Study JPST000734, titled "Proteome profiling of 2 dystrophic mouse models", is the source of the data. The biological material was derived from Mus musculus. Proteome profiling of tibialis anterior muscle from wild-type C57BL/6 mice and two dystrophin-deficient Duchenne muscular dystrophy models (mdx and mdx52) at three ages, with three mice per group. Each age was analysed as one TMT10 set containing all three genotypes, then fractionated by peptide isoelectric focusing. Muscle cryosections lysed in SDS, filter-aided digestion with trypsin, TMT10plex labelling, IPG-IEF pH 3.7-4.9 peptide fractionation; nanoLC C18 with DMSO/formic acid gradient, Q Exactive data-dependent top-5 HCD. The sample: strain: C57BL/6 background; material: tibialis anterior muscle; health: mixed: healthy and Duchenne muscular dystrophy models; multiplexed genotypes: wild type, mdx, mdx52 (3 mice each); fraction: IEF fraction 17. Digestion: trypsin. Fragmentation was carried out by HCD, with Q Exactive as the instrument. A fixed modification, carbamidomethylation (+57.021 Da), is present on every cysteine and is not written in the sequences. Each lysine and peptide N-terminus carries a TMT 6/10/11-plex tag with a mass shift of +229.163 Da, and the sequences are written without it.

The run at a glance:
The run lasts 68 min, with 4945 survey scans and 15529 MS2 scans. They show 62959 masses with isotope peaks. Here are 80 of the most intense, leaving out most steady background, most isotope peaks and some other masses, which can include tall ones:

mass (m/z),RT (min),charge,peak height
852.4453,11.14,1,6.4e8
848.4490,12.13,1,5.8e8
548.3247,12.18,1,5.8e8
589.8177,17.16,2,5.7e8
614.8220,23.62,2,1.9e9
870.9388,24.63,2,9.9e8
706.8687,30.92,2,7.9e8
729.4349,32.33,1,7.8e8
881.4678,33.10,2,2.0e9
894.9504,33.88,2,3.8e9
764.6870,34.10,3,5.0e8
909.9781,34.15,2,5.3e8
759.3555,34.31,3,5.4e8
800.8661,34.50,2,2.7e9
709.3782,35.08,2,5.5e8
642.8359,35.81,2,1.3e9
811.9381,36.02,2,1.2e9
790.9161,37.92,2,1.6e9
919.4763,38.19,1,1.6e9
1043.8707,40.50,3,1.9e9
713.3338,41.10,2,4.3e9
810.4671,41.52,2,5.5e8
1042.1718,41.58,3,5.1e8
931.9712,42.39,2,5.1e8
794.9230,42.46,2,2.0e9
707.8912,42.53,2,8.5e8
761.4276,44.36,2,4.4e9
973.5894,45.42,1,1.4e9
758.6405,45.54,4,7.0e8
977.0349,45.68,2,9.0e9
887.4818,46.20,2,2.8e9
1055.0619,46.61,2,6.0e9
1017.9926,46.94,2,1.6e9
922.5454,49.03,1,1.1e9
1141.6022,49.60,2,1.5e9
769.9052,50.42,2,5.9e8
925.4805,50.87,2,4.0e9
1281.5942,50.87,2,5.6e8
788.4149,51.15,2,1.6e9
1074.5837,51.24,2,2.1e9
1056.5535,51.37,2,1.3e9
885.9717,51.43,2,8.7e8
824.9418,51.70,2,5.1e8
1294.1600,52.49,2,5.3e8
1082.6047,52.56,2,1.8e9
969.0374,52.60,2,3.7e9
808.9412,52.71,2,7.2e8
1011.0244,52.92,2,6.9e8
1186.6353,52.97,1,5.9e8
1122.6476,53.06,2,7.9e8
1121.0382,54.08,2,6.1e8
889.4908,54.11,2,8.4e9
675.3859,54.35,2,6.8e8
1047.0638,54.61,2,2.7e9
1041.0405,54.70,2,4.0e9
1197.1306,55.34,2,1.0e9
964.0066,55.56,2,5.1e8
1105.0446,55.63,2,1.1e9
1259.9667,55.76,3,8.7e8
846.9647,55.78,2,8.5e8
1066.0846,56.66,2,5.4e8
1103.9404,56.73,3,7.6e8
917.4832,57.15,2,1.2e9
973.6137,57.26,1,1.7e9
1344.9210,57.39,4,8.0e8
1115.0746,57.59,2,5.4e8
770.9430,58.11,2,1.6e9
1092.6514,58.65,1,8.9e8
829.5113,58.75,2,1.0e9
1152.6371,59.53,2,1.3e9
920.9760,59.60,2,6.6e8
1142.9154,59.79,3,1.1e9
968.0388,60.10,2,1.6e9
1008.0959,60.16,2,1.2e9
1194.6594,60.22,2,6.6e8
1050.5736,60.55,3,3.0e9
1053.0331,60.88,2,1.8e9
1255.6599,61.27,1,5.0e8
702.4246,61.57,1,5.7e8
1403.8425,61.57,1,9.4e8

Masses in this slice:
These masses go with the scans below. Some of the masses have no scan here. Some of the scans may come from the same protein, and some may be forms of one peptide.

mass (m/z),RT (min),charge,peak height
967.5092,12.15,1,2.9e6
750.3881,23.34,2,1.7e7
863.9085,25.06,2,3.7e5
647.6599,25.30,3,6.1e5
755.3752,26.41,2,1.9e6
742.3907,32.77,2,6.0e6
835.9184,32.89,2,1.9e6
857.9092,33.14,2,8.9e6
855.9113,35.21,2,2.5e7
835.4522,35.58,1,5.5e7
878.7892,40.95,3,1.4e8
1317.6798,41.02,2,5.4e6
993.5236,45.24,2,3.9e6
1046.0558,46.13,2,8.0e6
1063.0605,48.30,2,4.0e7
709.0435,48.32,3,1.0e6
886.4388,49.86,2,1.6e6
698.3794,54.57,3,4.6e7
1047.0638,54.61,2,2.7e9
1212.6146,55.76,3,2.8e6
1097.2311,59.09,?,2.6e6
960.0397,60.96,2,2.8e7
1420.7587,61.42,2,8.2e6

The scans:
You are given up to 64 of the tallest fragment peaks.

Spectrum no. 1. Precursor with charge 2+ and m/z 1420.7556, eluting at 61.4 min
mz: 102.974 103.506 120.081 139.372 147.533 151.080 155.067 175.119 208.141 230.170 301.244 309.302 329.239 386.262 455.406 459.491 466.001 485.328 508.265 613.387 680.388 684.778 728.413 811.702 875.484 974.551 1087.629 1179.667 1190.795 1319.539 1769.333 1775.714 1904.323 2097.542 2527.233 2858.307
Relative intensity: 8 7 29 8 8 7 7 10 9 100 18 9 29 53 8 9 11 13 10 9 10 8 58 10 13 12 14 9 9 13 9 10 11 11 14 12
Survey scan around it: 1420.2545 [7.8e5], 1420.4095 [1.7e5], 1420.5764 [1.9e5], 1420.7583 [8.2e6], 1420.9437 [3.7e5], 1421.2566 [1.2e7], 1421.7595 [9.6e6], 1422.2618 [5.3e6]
Best match: VGVQDFVLLENFTSEAAFIENLR, probability 90%
Protein: Unconventional myosin-Ic (Myo1c, Q9WTI7)
Fragment assignments: 230.170 intact tag; 728.413 b5; 386.262 b2; 120.081 immonium F; 329.239 b1; 301.244 a1; 1087.629 b8; 485.328 b3; 875.484 b6; 974.551 b7; 175.119 y1; 613.387 b4

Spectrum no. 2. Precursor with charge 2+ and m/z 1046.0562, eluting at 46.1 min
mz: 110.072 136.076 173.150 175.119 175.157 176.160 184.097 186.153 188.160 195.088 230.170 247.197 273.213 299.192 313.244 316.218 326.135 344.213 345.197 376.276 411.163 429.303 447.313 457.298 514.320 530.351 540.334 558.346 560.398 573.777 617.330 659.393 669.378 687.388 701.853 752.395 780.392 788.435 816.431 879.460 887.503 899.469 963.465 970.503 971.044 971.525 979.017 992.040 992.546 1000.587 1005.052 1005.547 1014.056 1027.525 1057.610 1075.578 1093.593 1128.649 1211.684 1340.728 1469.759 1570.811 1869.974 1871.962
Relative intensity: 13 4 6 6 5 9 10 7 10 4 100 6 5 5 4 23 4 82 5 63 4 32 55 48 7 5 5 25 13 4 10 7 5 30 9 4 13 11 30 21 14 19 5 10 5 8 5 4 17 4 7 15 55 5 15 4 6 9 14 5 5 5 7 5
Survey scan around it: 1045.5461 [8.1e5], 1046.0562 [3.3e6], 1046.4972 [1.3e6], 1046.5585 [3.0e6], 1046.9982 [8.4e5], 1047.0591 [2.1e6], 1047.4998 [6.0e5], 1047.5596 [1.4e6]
Best match: NLTEEM(+15.99)AGLD(-18.01)ETIAK, probability 70% or NLTEEM(+15.99)AGLDE(-18.01)TIAK, probability 10% or NLTEEM(+15.99)AGLDET(-18.01)IAK, probability 10%
Protein: Myosin-1 (Myh1, Q5SX40) (or a close relative)
Fragment assignments (top candidate): 230.170 intact tag; 344.213 b1; 376.276 y1; 447.313 y2; 1014.056 precursor-64(2+); 457.298 b2; 429.303 a2; 816.431 b5; 687.388 b4; 558.346 b3; 316.218 a1; 899.469 b6-64; 1057.610 y8; 1211.684 y10-64; 887.503 y6; 560.398 y3; 788.435 a5; 970.503 b7-64; 1128.649 y9; 659.393 a4; 1340.728 y11-64; 669.378 b4-18; 1027.525 b8-64; 530.351 a3; 540.334 b3-18; 963.465 b6; 1570.811 y13-64; 1000.587 y7

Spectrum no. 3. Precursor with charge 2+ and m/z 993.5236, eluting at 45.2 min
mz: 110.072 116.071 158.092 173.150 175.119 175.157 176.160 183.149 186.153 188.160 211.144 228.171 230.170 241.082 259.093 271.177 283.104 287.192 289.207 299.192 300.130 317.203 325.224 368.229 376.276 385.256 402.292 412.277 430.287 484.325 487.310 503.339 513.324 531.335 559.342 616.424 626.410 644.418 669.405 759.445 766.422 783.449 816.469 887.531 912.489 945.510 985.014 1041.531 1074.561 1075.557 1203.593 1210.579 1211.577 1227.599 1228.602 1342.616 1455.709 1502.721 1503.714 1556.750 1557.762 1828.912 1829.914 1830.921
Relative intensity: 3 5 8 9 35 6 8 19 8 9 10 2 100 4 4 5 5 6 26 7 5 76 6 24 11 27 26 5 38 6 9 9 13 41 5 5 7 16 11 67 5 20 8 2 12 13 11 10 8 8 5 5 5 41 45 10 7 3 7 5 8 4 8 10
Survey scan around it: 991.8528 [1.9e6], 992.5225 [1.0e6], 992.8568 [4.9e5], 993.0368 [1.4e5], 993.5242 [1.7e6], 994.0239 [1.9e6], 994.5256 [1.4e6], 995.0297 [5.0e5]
Best match: SLTLDGEEENGQVPLR, probability 99%
Protein: Eukaryotic translation initiation factor 2D (Eif2d, Q61211)
Fragment assignments: 230.170 intact tag; 317.203 b1; 759.445 b5; 1228.602 y11 13C; 1227.599 y11; 531.335 b3; 430.287 b2; 175.119 y1; 385.256 y3; 289.207 a1; 402.292 a2; 368.229 y3-17; 783.449 y7; 183.149 internal PL-28; 644.418 b4; 945.510 b7; 513.324 b3-18; 912.489 y8; 985.014 precursor-17(2+); 669.405 y6; 211.144 internal PL; 1041.531 y9; 1342.616 y12; 503.339 a3; 1075.557 b8 13C; 816.469 b6; 1557.762 y14 13C; 158.092 y1-17; 1074.561 b8; 626.410 b4-18; 1455.709 y13; 484.325 y4; 412.277 b2-18; 1211.577 y11-17 13C; 1203.593 b9; 300.130 internal NGQ; 1210.579 y11-17; 271.177 y2-17; 766.422 y7-17; 1556.750 y14; 616.424 a4; 241.082 internal EE-18; 259.093 internal EE; 1502.721 b12

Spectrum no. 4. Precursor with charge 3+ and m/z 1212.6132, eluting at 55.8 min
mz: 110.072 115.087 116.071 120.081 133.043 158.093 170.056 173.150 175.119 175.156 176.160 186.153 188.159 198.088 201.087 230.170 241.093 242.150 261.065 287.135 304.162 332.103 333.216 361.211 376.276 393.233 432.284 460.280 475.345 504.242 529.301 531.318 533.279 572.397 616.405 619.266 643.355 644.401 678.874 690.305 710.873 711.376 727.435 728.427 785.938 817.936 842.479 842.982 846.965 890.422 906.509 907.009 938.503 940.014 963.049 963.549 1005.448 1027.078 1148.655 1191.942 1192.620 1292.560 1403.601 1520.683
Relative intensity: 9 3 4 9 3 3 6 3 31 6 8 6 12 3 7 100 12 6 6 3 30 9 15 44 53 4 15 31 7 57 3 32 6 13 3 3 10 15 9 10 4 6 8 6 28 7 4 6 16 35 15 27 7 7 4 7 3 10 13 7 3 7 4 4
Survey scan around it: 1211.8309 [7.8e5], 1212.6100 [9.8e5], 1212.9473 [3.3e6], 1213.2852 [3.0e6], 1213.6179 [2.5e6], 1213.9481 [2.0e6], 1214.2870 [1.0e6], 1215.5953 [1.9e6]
Best match: MVALM(+15.99)QEKNDLQLQVQSEADSLADAEER, probability 99%
Protein: Myosin-1 (Myh1, Q5SX40)
Fragment assignments: 230.170 intact tag; 504.242 y4; 361.211 b1; 890.422 y8; 531.318 b3; 460.280 b2; 175.119 y1; 304.162 y2; 432.284 a2; 644.401 b4; 333.216 a1; 690.305 y6; 727.435 b5-64; 201.087 internal EA; 938.503 b12(2+); 817.936 b10(2+); 1292.560 y12; 242.150 internal LQ; 1403.601 y13-17; 158.093 y1-17; 1005.448 y9; 287.135 y2-17; 619.266 y5; 616.405 a4

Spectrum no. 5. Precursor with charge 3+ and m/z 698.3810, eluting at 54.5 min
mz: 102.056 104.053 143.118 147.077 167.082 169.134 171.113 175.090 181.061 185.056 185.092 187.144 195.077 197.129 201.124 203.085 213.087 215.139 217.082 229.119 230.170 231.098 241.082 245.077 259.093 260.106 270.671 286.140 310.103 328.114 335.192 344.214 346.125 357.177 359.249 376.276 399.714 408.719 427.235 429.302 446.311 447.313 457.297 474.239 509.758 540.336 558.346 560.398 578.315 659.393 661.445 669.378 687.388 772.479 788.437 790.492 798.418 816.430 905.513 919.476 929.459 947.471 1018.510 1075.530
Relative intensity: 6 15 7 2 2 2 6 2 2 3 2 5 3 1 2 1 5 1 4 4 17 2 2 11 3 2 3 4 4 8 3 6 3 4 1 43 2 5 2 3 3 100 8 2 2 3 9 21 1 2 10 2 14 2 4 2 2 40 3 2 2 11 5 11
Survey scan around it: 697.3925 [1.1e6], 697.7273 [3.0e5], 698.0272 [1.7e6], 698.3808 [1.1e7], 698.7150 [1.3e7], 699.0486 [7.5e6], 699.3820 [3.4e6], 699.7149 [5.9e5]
Best match: NLTEEMAGLDETIAK, probability 99%
Protein: Myosin-1 (Myh1, Q5SX40) (or a close relative)
Fragment assignments: 447.313 y2; 376.276 y1; 816.430 b5; 560.398 y3; 230.170 intact tag; 104.053 immonium M; 687.388 b4; 947.471 b6; 245.077 internal DE; 1075.530 b8; 661.445 y4; 558.346 b3; 457.297 b2; 328.114 internal DET-18; 143.118 internal GL-28; 344.214 b1; 102.056 immonium E; 171.113 internal GL; 1018.510 b7; 187.144 internal LT-28; 213.087 internal TE-18; 286.140 internal GLD; 217.082 internal DE-28; 229.119 internal LD; 788.437 a5; 357.177 internal AGLD; 429.302 a2; 346.125 internal DET; 259.093 internal EE; 540.336 b3-18; 905.513 y6; 241.082 internal EE-18; 929.459 b6-18; 798.418 b5-18; 260.106 internal MAG; 669.378 b4-18; 790.492 y5; 659.393 a4; 201.124 internal LD-28; 772.479 y5-18; 919.476 a6; 231.098 internal TE; 175.090 internal MA-28; 359.249 y1-17; 203.085 internal MA; 197.129 internal LT-18; 215.139 internal LT

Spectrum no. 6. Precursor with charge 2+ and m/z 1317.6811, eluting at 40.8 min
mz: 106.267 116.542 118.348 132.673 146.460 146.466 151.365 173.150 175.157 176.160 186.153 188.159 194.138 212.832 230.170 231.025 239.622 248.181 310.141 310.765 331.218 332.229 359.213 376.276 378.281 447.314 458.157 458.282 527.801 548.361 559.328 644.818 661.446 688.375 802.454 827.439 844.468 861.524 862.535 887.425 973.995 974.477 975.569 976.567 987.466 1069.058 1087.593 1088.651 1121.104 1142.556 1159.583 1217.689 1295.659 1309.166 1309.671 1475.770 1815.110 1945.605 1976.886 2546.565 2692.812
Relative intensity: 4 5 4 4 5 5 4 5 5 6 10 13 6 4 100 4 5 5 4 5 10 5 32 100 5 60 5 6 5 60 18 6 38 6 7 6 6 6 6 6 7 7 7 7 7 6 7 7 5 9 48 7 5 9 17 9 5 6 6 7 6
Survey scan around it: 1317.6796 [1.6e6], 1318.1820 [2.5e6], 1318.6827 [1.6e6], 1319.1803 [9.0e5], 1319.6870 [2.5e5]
Best match: EVTERAEDEEEINAELTAK, probability 99%
Protein: Myosin-1 (Myh1, Q5SX40) (or a close relative)
Fragment assignments: 376.276 y1; 230.170 intact tag; 548.361 y3; 447.314 y2; 1159.583 b8; 661.446 y4; 359.213 b1; 559.328 b3; 1309.671 precursor-17(2+) 13C; 331.218 a1; 1475.770 y11; 1142.556 b8-17; 1309.166 precursor-17(2+); 976.567 y7 13C; 975.569 y7; 1088.651 y8; 1217.689 y9; 973.995 y15(2+); 987.466 b15(2+); 688.375 b4; 458.282 b2; 862.535 y6 13C; 844.468 b5; 887.425 b13(2+); 644.818 b9(2+); 861.524 y6; 827.439 b5-17

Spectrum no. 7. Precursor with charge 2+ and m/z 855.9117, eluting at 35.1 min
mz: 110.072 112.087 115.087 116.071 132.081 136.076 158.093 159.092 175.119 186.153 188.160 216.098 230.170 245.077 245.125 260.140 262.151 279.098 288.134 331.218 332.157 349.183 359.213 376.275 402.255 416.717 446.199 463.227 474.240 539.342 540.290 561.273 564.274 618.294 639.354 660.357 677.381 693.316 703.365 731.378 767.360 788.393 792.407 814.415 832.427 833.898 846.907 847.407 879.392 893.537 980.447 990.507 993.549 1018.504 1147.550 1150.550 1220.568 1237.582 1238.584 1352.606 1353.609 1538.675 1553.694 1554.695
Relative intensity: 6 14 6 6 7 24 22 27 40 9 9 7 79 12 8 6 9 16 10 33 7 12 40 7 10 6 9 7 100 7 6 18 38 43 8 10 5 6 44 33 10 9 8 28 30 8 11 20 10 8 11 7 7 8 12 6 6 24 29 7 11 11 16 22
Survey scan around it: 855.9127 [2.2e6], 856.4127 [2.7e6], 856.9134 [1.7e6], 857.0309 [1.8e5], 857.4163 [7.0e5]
Best match: EDSGITWETNSSR, probability 99%
Protein: Cardiomyopathy-associated protein 5 (Cmya5, E9QLJ0)
Fragment assignments: 474.240 b2; 230.170 intact tag; 618.294 b4; 175.119 y1; 359.213 b1; 564.274 y5; 731.378 b5; 331.218 a1; 832.427 b6; 1238.584 y11 13C; 814.415 b6-18; 159.092 immonium W; 1237.582 y11; 158.093 y1-17; 847.407 precursor-18(2+) 13C; 561.273 b3; 112.087 immonium R-17; 1147.550 b8; 349.183 y3; 1353.609 y12 13C; 846.907 precursor-18(2+); 980.447 y8; 879.392 y7; 288.134 internal TW; 262.151 y2; 446.199 y4-17; 245.125 y2-17; 1018.504 b7; 1352.606 y12; 990.507 a7; 216.098 internal TN; 463.227 y4; 332.157 y3-17; 1150.550 y10; 260.140 internal TW-28; 693.316 y6

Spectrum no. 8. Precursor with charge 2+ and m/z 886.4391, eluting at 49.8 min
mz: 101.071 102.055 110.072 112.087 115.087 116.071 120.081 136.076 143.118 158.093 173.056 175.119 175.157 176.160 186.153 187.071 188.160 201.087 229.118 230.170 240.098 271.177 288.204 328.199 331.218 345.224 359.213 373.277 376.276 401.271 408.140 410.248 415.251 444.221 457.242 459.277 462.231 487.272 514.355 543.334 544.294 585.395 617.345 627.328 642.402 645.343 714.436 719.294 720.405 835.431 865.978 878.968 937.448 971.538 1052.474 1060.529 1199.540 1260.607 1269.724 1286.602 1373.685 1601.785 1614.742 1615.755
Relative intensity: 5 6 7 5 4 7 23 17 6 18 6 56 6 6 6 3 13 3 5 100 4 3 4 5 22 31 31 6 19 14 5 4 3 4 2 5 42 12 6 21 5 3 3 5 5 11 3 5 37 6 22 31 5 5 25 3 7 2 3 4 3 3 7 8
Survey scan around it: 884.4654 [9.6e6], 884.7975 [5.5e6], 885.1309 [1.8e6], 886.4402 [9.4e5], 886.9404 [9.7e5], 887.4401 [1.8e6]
Best match: EQGTYEDFVEGLR, probability 99%
Protein: Myosin light chain 4 (Myl4, P09541)
Fragment assignments: 230.170 intact tag; 175.119 y1; 720.405 y6; 359.213 b1; 345.224 y3; 1052.474 b7; 120.081 immonium F; 331.218 a1; 158.093 y1-17; 136.076 immonium Y; 487.272 b2; 645.343 b4; 1199.540 b8; 102.055 immonium E; 835.431 y7; 937.448 b6; 408.140 internal YED; 459.277 a2; 544.294 b3; 101.071 immonium Q; 229.118 internal VE; 627.328 b4-18; 328.199 y3-17; 112.087 immonium R-17; 288.204 y2; 617.345 a4; 187.071 internal EG; 271.177 y2-17; 457.242 y4-17

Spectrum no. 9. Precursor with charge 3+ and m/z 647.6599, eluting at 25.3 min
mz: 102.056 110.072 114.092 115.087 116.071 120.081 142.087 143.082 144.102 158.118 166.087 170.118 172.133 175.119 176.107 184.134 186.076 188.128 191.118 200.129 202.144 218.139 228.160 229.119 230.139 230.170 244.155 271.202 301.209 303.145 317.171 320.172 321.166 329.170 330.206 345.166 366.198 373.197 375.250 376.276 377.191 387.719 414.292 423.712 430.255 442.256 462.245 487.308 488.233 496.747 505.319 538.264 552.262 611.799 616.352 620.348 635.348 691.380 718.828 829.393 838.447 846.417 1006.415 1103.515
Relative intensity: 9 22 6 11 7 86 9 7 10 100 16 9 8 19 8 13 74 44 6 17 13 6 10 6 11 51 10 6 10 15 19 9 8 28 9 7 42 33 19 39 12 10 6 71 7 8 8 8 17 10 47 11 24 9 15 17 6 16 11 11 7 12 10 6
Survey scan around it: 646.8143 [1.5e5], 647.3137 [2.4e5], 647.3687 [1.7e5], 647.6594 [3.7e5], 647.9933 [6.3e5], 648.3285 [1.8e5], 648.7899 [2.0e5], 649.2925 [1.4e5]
Best match: ERTDDEQFADEK, probability 98%
Protein: Calcium-binding protein 39-like (Cab39l, Q9DB16)
Fragment assignments: 120.081 immonium F; 423.712 b5(2+); 230.170 intact tag; 505.319 y2; 366.198 b4(2+); 376.276 y1; 552.262 b7(2+); 488.233 b6(2+); 620.348 y3; 691.380 y4; 846.417 b5; 718.828 b10(2+); 829.393 b5-17; 244.155 y2-18(2+); 102.056 immonium E; 487.308 y2-18; 838.447 y5; 1103.515 b7

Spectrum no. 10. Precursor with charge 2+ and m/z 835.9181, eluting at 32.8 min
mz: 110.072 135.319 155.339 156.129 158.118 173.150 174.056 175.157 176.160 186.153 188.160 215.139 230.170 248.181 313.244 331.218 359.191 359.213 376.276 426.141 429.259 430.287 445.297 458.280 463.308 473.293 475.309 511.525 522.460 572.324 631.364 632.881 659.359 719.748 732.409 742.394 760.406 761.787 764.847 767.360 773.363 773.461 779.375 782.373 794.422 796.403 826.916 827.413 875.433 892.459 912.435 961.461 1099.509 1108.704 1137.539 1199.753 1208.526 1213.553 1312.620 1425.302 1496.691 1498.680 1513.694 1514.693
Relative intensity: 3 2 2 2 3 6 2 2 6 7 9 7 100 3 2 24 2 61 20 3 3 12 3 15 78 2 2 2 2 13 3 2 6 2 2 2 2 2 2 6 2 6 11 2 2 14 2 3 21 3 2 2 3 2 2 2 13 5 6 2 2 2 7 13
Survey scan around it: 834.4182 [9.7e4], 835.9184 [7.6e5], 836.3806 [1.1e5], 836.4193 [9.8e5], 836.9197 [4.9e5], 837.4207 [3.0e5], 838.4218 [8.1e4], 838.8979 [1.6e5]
Best match: EVNSTDW(+31.99)DSK, probability 90%
Protein: Charged multivesicular body protein 7 (Chmp7, Q8R1T1)
Fragment assignments: 230.170 intact tag; 463.308 y2; 359.213 b1; 331.218 a1; 875.433 b6; 376.276 y1; 458.280 b2; 796.403 y4; 572.324 b3; 1208.526 b8; 430.287 a2; 779.375 y4-17; 659.359 b4; 1312.620 y9; 1213.553 y8; 827.413 precursor-18(2+) 13C; 1099.509 y7; 445.297 y2-18; 631.364 a4; 826.916 precursor-18(2+); 760.406 b5; 732.409 a5; 742.394 b5-18

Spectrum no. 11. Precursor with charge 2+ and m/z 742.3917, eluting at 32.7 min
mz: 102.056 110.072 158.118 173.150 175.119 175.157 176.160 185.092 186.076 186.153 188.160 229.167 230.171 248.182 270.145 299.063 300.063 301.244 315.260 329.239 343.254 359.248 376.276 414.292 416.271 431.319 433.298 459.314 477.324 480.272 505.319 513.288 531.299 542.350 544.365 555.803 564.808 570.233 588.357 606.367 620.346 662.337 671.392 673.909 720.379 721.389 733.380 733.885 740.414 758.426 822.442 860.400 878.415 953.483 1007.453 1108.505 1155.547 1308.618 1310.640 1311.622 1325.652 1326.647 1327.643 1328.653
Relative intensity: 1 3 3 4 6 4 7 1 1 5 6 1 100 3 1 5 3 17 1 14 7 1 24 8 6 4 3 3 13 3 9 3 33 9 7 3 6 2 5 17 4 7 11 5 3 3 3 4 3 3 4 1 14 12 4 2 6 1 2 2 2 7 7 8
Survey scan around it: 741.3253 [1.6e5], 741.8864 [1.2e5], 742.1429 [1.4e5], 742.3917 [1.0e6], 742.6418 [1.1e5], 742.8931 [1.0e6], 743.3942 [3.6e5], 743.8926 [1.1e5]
Best match: VSDMTDETK, probability 99%
Protein: Cardiomyopathy-associated protein 5 (Cmya5, E9QLJ0)
Fragment assignments: 230.171 intact tag; 531.299 b3; 376.276 y1; 606.367 y3; 301.244 a1; 329.239 b1; 878.415 b6; 477.324 y2; 953.483 y6; 662.337 b4; 1155.547 y8; 416.271 b2; 588.357 y3-18; 822.442 y5; 1007.453 b7; 733.885 precursor-18(2+) 13C; 721.389 y4; 459.314 y2-18; 513.288 b3-18; 733.380 precursor-18(2+); 1108.505 b8; 860.400 b6-18; 102.056 immonium E; 359.248 y1-17

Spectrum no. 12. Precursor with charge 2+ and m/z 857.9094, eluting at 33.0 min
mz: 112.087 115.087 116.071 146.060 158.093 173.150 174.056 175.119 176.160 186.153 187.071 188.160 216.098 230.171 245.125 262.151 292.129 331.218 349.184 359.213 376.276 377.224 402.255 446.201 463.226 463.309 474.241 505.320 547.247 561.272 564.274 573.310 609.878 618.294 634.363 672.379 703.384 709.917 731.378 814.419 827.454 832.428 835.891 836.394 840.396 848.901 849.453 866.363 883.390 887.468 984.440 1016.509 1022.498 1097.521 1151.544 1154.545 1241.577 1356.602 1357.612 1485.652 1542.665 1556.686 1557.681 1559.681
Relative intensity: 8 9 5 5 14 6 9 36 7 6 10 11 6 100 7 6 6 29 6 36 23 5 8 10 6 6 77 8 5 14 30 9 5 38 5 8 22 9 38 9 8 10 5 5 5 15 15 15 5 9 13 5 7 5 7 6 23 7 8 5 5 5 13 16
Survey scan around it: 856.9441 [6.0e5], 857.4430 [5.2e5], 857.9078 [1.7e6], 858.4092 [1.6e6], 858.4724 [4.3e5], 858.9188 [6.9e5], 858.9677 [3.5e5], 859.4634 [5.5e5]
Against scan 7, this peptide measures about 4.00 Da heavier. Shared peaks include scan 7's b4, b5, b6, y1, y2, y3, y4 and y5. Moved by the same mass: scan 7's b7 to 1022.498, b8 to 1151.544, y7 to 883.390, y8 to 984.440, y10 to 1154.545.
Best match: EDSGITW(+3.99)ETNSSR, probability 90%
Protein: Cardiomyopathy-associated protein 5 (Cmya5, E9QLJ0)
Fragment assignments: 230.171 intact tag; 474.241 b2; 618.294 b4; 731.378 b5; 175.119 y1; 359.213 b1; 564.274 y5; 331.218 a1; 1241.577 y11; 703.384 a5; 848.901 precursor-18(2+); 866.363 y7-17; 561.272 b3; 158.093 y1-17; 984.440 y8; 832.428 b6; 446.201 y4-17; 814.419 b6-18; 1357.612 y12 13C; 112.087 immonium R-17; 1022.498 b7; 245.125 y2-17; 1151.544 b8; 1356.602 y12; 292.129 internal TW(+3.99); 1154.545 y10; 463.226 y4; 349.184 y3; 262.151 y2; 216.098 internal TN; 547.247 y5-17; 883.390 y7; 1097.521 y9

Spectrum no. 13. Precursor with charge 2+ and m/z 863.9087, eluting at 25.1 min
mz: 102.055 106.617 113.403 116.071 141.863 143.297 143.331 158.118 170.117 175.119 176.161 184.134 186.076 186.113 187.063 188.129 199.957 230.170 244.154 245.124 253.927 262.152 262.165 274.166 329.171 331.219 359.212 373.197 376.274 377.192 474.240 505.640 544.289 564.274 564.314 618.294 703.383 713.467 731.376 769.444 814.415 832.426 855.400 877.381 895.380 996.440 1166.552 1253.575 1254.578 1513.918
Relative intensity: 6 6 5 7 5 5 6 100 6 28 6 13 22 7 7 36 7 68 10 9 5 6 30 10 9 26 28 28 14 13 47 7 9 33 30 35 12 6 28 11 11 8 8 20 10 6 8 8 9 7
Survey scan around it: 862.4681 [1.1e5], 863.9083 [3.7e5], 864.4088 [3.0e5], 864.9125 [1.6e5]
Compared with scan 7, this peptide measures about 15.99 Da heavier. Shared peaks include that scan's b1, b2, b4, b5, b6, y1, y2 and y5. Moved by the same mass: scan 7's y7 to 895.380, y8 to 996.440, y10 to 1166.552, y11 to 1253.575.
Best match: EDSGITW(+15.99)ETNSSR, probability 75% or another sequence or form, probability 25%
Protein: Cardiomyopathy-associated protein 5 (Cmya5, E9QLJ0), if the peptide is right
Fragment assignments: 230.170 intact tag; 474.240 b2; 618.294 b4; 564.274 y5; 359.212 b1; 731.376 b5; 175.119 y1; 331.219 a1; 877.381 y7-18; 703.383 a5; 814.415 b6-18; 895.380 y7; 245.124 y2-17; 1254.578 y11 13C; 1253.575 y11; 1166.552 y10; 855.400 precursor-17(2+); 832.426 b6; 102.055 immonium E; 996.440 y8; 262.152 y2

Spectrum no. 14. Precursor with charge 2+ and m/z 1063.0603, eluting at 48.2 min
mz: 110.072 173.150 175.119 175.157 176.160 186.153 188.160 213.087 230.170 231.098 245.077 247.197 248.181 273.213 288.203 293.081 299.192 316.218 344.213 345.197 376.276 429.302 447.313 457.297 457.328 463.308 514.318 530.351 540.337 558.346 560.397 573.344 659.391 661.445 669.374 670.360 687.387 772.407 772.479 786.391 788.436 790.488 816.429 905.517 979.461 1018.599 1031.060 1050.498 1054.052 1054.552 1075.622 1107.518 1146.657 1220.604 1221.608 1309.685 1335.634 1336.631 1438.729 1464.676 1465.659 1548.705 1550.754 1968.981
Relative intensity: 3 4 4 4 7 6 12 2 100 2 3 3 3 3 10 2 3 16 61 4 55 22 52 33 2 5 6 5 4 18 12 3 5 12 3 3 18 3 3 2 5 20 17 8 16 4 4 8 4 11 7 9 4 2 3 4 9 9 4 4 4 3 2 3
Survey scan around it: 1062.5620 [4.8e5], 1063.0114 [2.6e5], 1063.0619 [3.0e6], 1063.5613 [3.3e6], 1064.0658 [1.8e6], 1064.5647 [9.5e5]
Against scan 5, the neutral mass is about 31.98 Da heavier. The peaks in common include scan 5's b4, b5, y1, y2, y3, y4, y5 and y6. Shifted by that mass: that scan's b6 to 979.461, b7 to 1050.498, b8 to 1107.518.
Best match: NLTEEM(+31.99)AGLDETIAK, probability 90%
Protein: Myosin-1 (Myh1, Q5SX40) (or a close relative)
Fragment assignments: 230.170 intact tag; 344.213 b1; 376.276 y1; 447.313 y2; 457.297 b2; 429.302 a2; 790.488 y5; 687.387 b4; 558.346 b3; 816.429 b5; 316.218 a1; 979.461 b6; 661.445 y4; 560.397 y3; 1054.552 precursor-17(2+); 1336.631 b10 13C; 1107.518 b8; 1335.634 b10; 905.517 y6; 1050.498 b7; 1075.622 y8; 530.351 a3; 788.436 a5; 659.391 a4; 1054.052 precursor-18(2+); 540.337 b3-18; 1438.729 y11; 1146.657 y9; 1464.676 b11; 1018.599 y7; 1309.685 y10; 669.374 b4-18; 772.479 y5-18; 670.360 b4-17; 245.077 internal DE; 1548.705 b12-17; 231.098 internal TE; 213.087 internal TE-18; 1220.604 b9; 293.081 internal EM(+31.99); 1550.754 y12-17

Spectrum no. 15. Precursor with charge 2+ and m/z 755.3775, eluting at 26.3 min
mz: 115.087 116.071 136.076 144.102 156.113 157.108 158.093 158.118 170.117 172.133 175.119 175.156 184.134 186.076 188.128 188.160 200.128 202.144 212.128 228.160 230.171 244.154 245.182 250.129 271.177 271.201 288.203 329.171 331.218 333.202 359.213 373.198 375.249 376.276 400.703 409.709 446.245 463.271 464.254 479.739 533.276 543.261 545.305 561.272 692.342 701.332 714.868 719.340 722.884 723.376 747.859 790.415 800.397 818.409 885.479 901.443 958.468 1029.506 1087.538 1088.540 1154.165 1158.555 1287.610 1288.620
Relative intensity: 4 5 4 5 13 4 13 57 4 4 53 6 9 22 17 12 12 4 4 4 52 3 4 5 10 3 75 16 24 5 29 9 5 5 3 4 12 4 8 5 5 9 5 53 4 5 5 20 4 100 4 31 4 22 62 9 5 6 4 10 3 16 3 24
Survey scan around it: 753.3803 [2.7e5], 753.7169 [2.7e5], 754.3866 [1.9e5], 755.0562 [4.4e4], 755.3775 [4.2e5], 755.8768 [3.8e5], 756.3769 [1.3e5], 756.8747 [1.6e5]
Best match: ESN(+0.98)GTVM(+15.99)GAELR, probability 99%
Protein: Myosin light chain 4 (Myl4, P09541)
Fragment assignments: 723.376 precursor-64(2+); 288.203 y2; 885.479 y9-64; 561.272 b3; 175.119 y1; 230.171 intact tag; 790.415 a6; 359.213 b1; 331.218 a1; 818.409 b6; 719.340 b5; 1158.555 b10-64; 158.093 y1-17; 446.245 b2; 271.177 y2-17; 543.261 b3-18; 901.443 b7-64; 1029.506 b9-64; 958.468 b8-64; 545.305 y5; 533.276 a3; 701.332 b5-18; 1087.538 y11-64; 800.397 b6-18; 692.342 y6; 157.108 y1-18

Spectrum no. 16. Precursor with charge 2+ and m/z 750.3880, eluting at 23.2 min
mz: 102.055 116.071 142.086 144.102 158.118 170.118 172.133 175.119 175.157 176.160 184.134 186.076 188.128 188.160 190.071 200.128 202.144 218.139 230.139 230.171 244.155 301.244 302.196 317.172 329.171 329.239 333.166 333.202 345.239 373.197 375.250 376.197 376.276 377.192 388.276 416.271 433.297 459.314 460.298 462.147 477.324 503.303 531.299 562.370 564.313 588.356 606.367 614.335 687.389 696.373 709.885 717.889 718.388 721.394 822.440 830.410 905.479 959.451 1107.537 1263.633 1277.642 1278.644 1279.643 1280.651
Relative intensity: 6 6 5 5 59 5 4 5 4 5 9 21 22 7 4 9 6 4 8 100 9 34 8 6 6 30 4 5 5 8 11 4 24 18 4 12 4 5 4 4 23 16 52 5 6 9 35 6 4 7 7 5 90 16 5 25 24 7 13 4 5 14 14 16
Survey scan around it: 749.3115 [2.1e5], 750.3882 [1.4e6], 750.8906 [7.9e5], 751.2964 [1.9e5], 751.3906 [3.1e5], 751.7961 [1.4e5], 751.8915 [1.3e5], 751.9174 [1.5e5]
Compared with scan 11, the neutral mass is about 15.99 Da heavier. Shared peaks include scan 11's b1, b2, b3, y1, y2, y3, y4 and y5.
Best match: VSDM(+15.99)TDETK, probability 99%
Protein: Cardiomyopathy-associated protein 5 (Cmya5, E9QLJ0)
Fragment assignments: 230.171 intact tag; 718.388 precursor-64(2+); 531.299 b3; 606.367 y3; 301.244 a1; 329.239 b1; 830.410 b6-64; 376.276 y1; 905.479 y6-64; 477.324 y2; 503.303 a3; 721.394 y4; 1107.537 y8-64; 416.271 b2; 588.356 y3-18; 959.451 b7-64; 102.055 immonium E; 614.335 b4-64; 459.314 y2-18; 822.440 y5; 388.276 a2; 460.298 y2-17

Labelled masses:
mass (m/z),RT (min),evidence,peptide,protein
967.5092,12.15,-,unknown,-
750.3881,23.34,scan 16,VSDM(+15.99)TDETK,Cmya5
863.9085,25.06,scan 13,EDSGITW(+15.99)ETNSSR (uncertain),"Cmya5, if the peptide is right"
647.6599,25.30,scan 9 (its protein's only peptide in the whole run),ERTDDEQFADEK,Cab39l (rests on one peptide)
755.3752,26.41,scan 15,ESN(+0.98)GTVM(+15.99)GAELR,Myl4
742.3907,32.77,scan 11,VSDMTDETK,Cmya5
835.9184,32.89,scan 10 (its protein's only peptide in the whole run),EVNSTDW(+31.99)DSK,Chmp7 (rests on one peptide)
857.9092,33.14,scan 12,EDSGITW(+3.99)ETNSSR,Cmya5
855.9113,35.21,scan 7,EDSGITWETNSSR,Cmya5
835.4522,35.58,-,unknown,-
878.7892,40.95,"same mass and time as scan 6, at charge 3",EVTERAEDEEEINAELTAK,Myh1 (or a close relative)
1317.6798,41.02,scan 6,EVTERAEDEEEINAELTAK,Myh1 (or a close relative)
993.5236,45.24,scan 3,SLTLDGEEENGQVPLR,Eif2d
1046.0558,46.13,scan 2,NLTEEM(+15.99)AGLD(-18.01)ETIAK (site uncertain),Myh1 (or a close relative)
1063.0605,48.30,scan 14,NLTEEM(+31.99)AGLDETIAK,Myh1 (or a close relative)
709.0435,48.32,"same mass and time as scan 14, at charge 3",NLTEEM(+31.99)AGLDETIAK,Myh1 (or a close relative)
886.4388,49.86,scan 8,EQGTYEDFVEGLR,Myl4
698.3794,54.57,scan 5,NLTEEMAGLDETIAK,Myh1 (or a close relative)
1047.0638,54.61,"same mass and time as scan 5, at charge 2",NLTEEMAGLDETIAK,Myh1 (or a close relative)
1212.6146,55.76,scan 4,MVALM(+15.99)QEKNDLQLQVQSEADSLADAEER,Myh1
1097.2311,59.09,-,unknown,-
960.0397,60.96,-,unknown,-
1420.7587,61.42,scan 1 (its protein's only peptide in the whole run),VGVQDFVLLENFTSEAAFIENLR,Myo1c (rests on one peptide)

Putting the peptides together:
- Scans 2, 4, 5, 6 and 14: 3 peptides of Myosin-1 (Myh1, Q5SX40). These scans cover residues 884-911, 928-946 and 984-998 of its 1942 residues. 2 of the peptides could also come from a close relative.
- Scans 7, 11, 12 and 16: 2 peptides of Cardiomyopathy-associated protein 5 (Cmya5, E9QLJ0). These scans cover residues 79-91 and 2414-2422 of its 3676 residues. Scan 13 may belong here too.
- Scans 8 and 15: 2 peptides of Myosin light chain 4 (Myl4, P09541). These scans cover residues 124-136 and 141-152 of its 193 residues.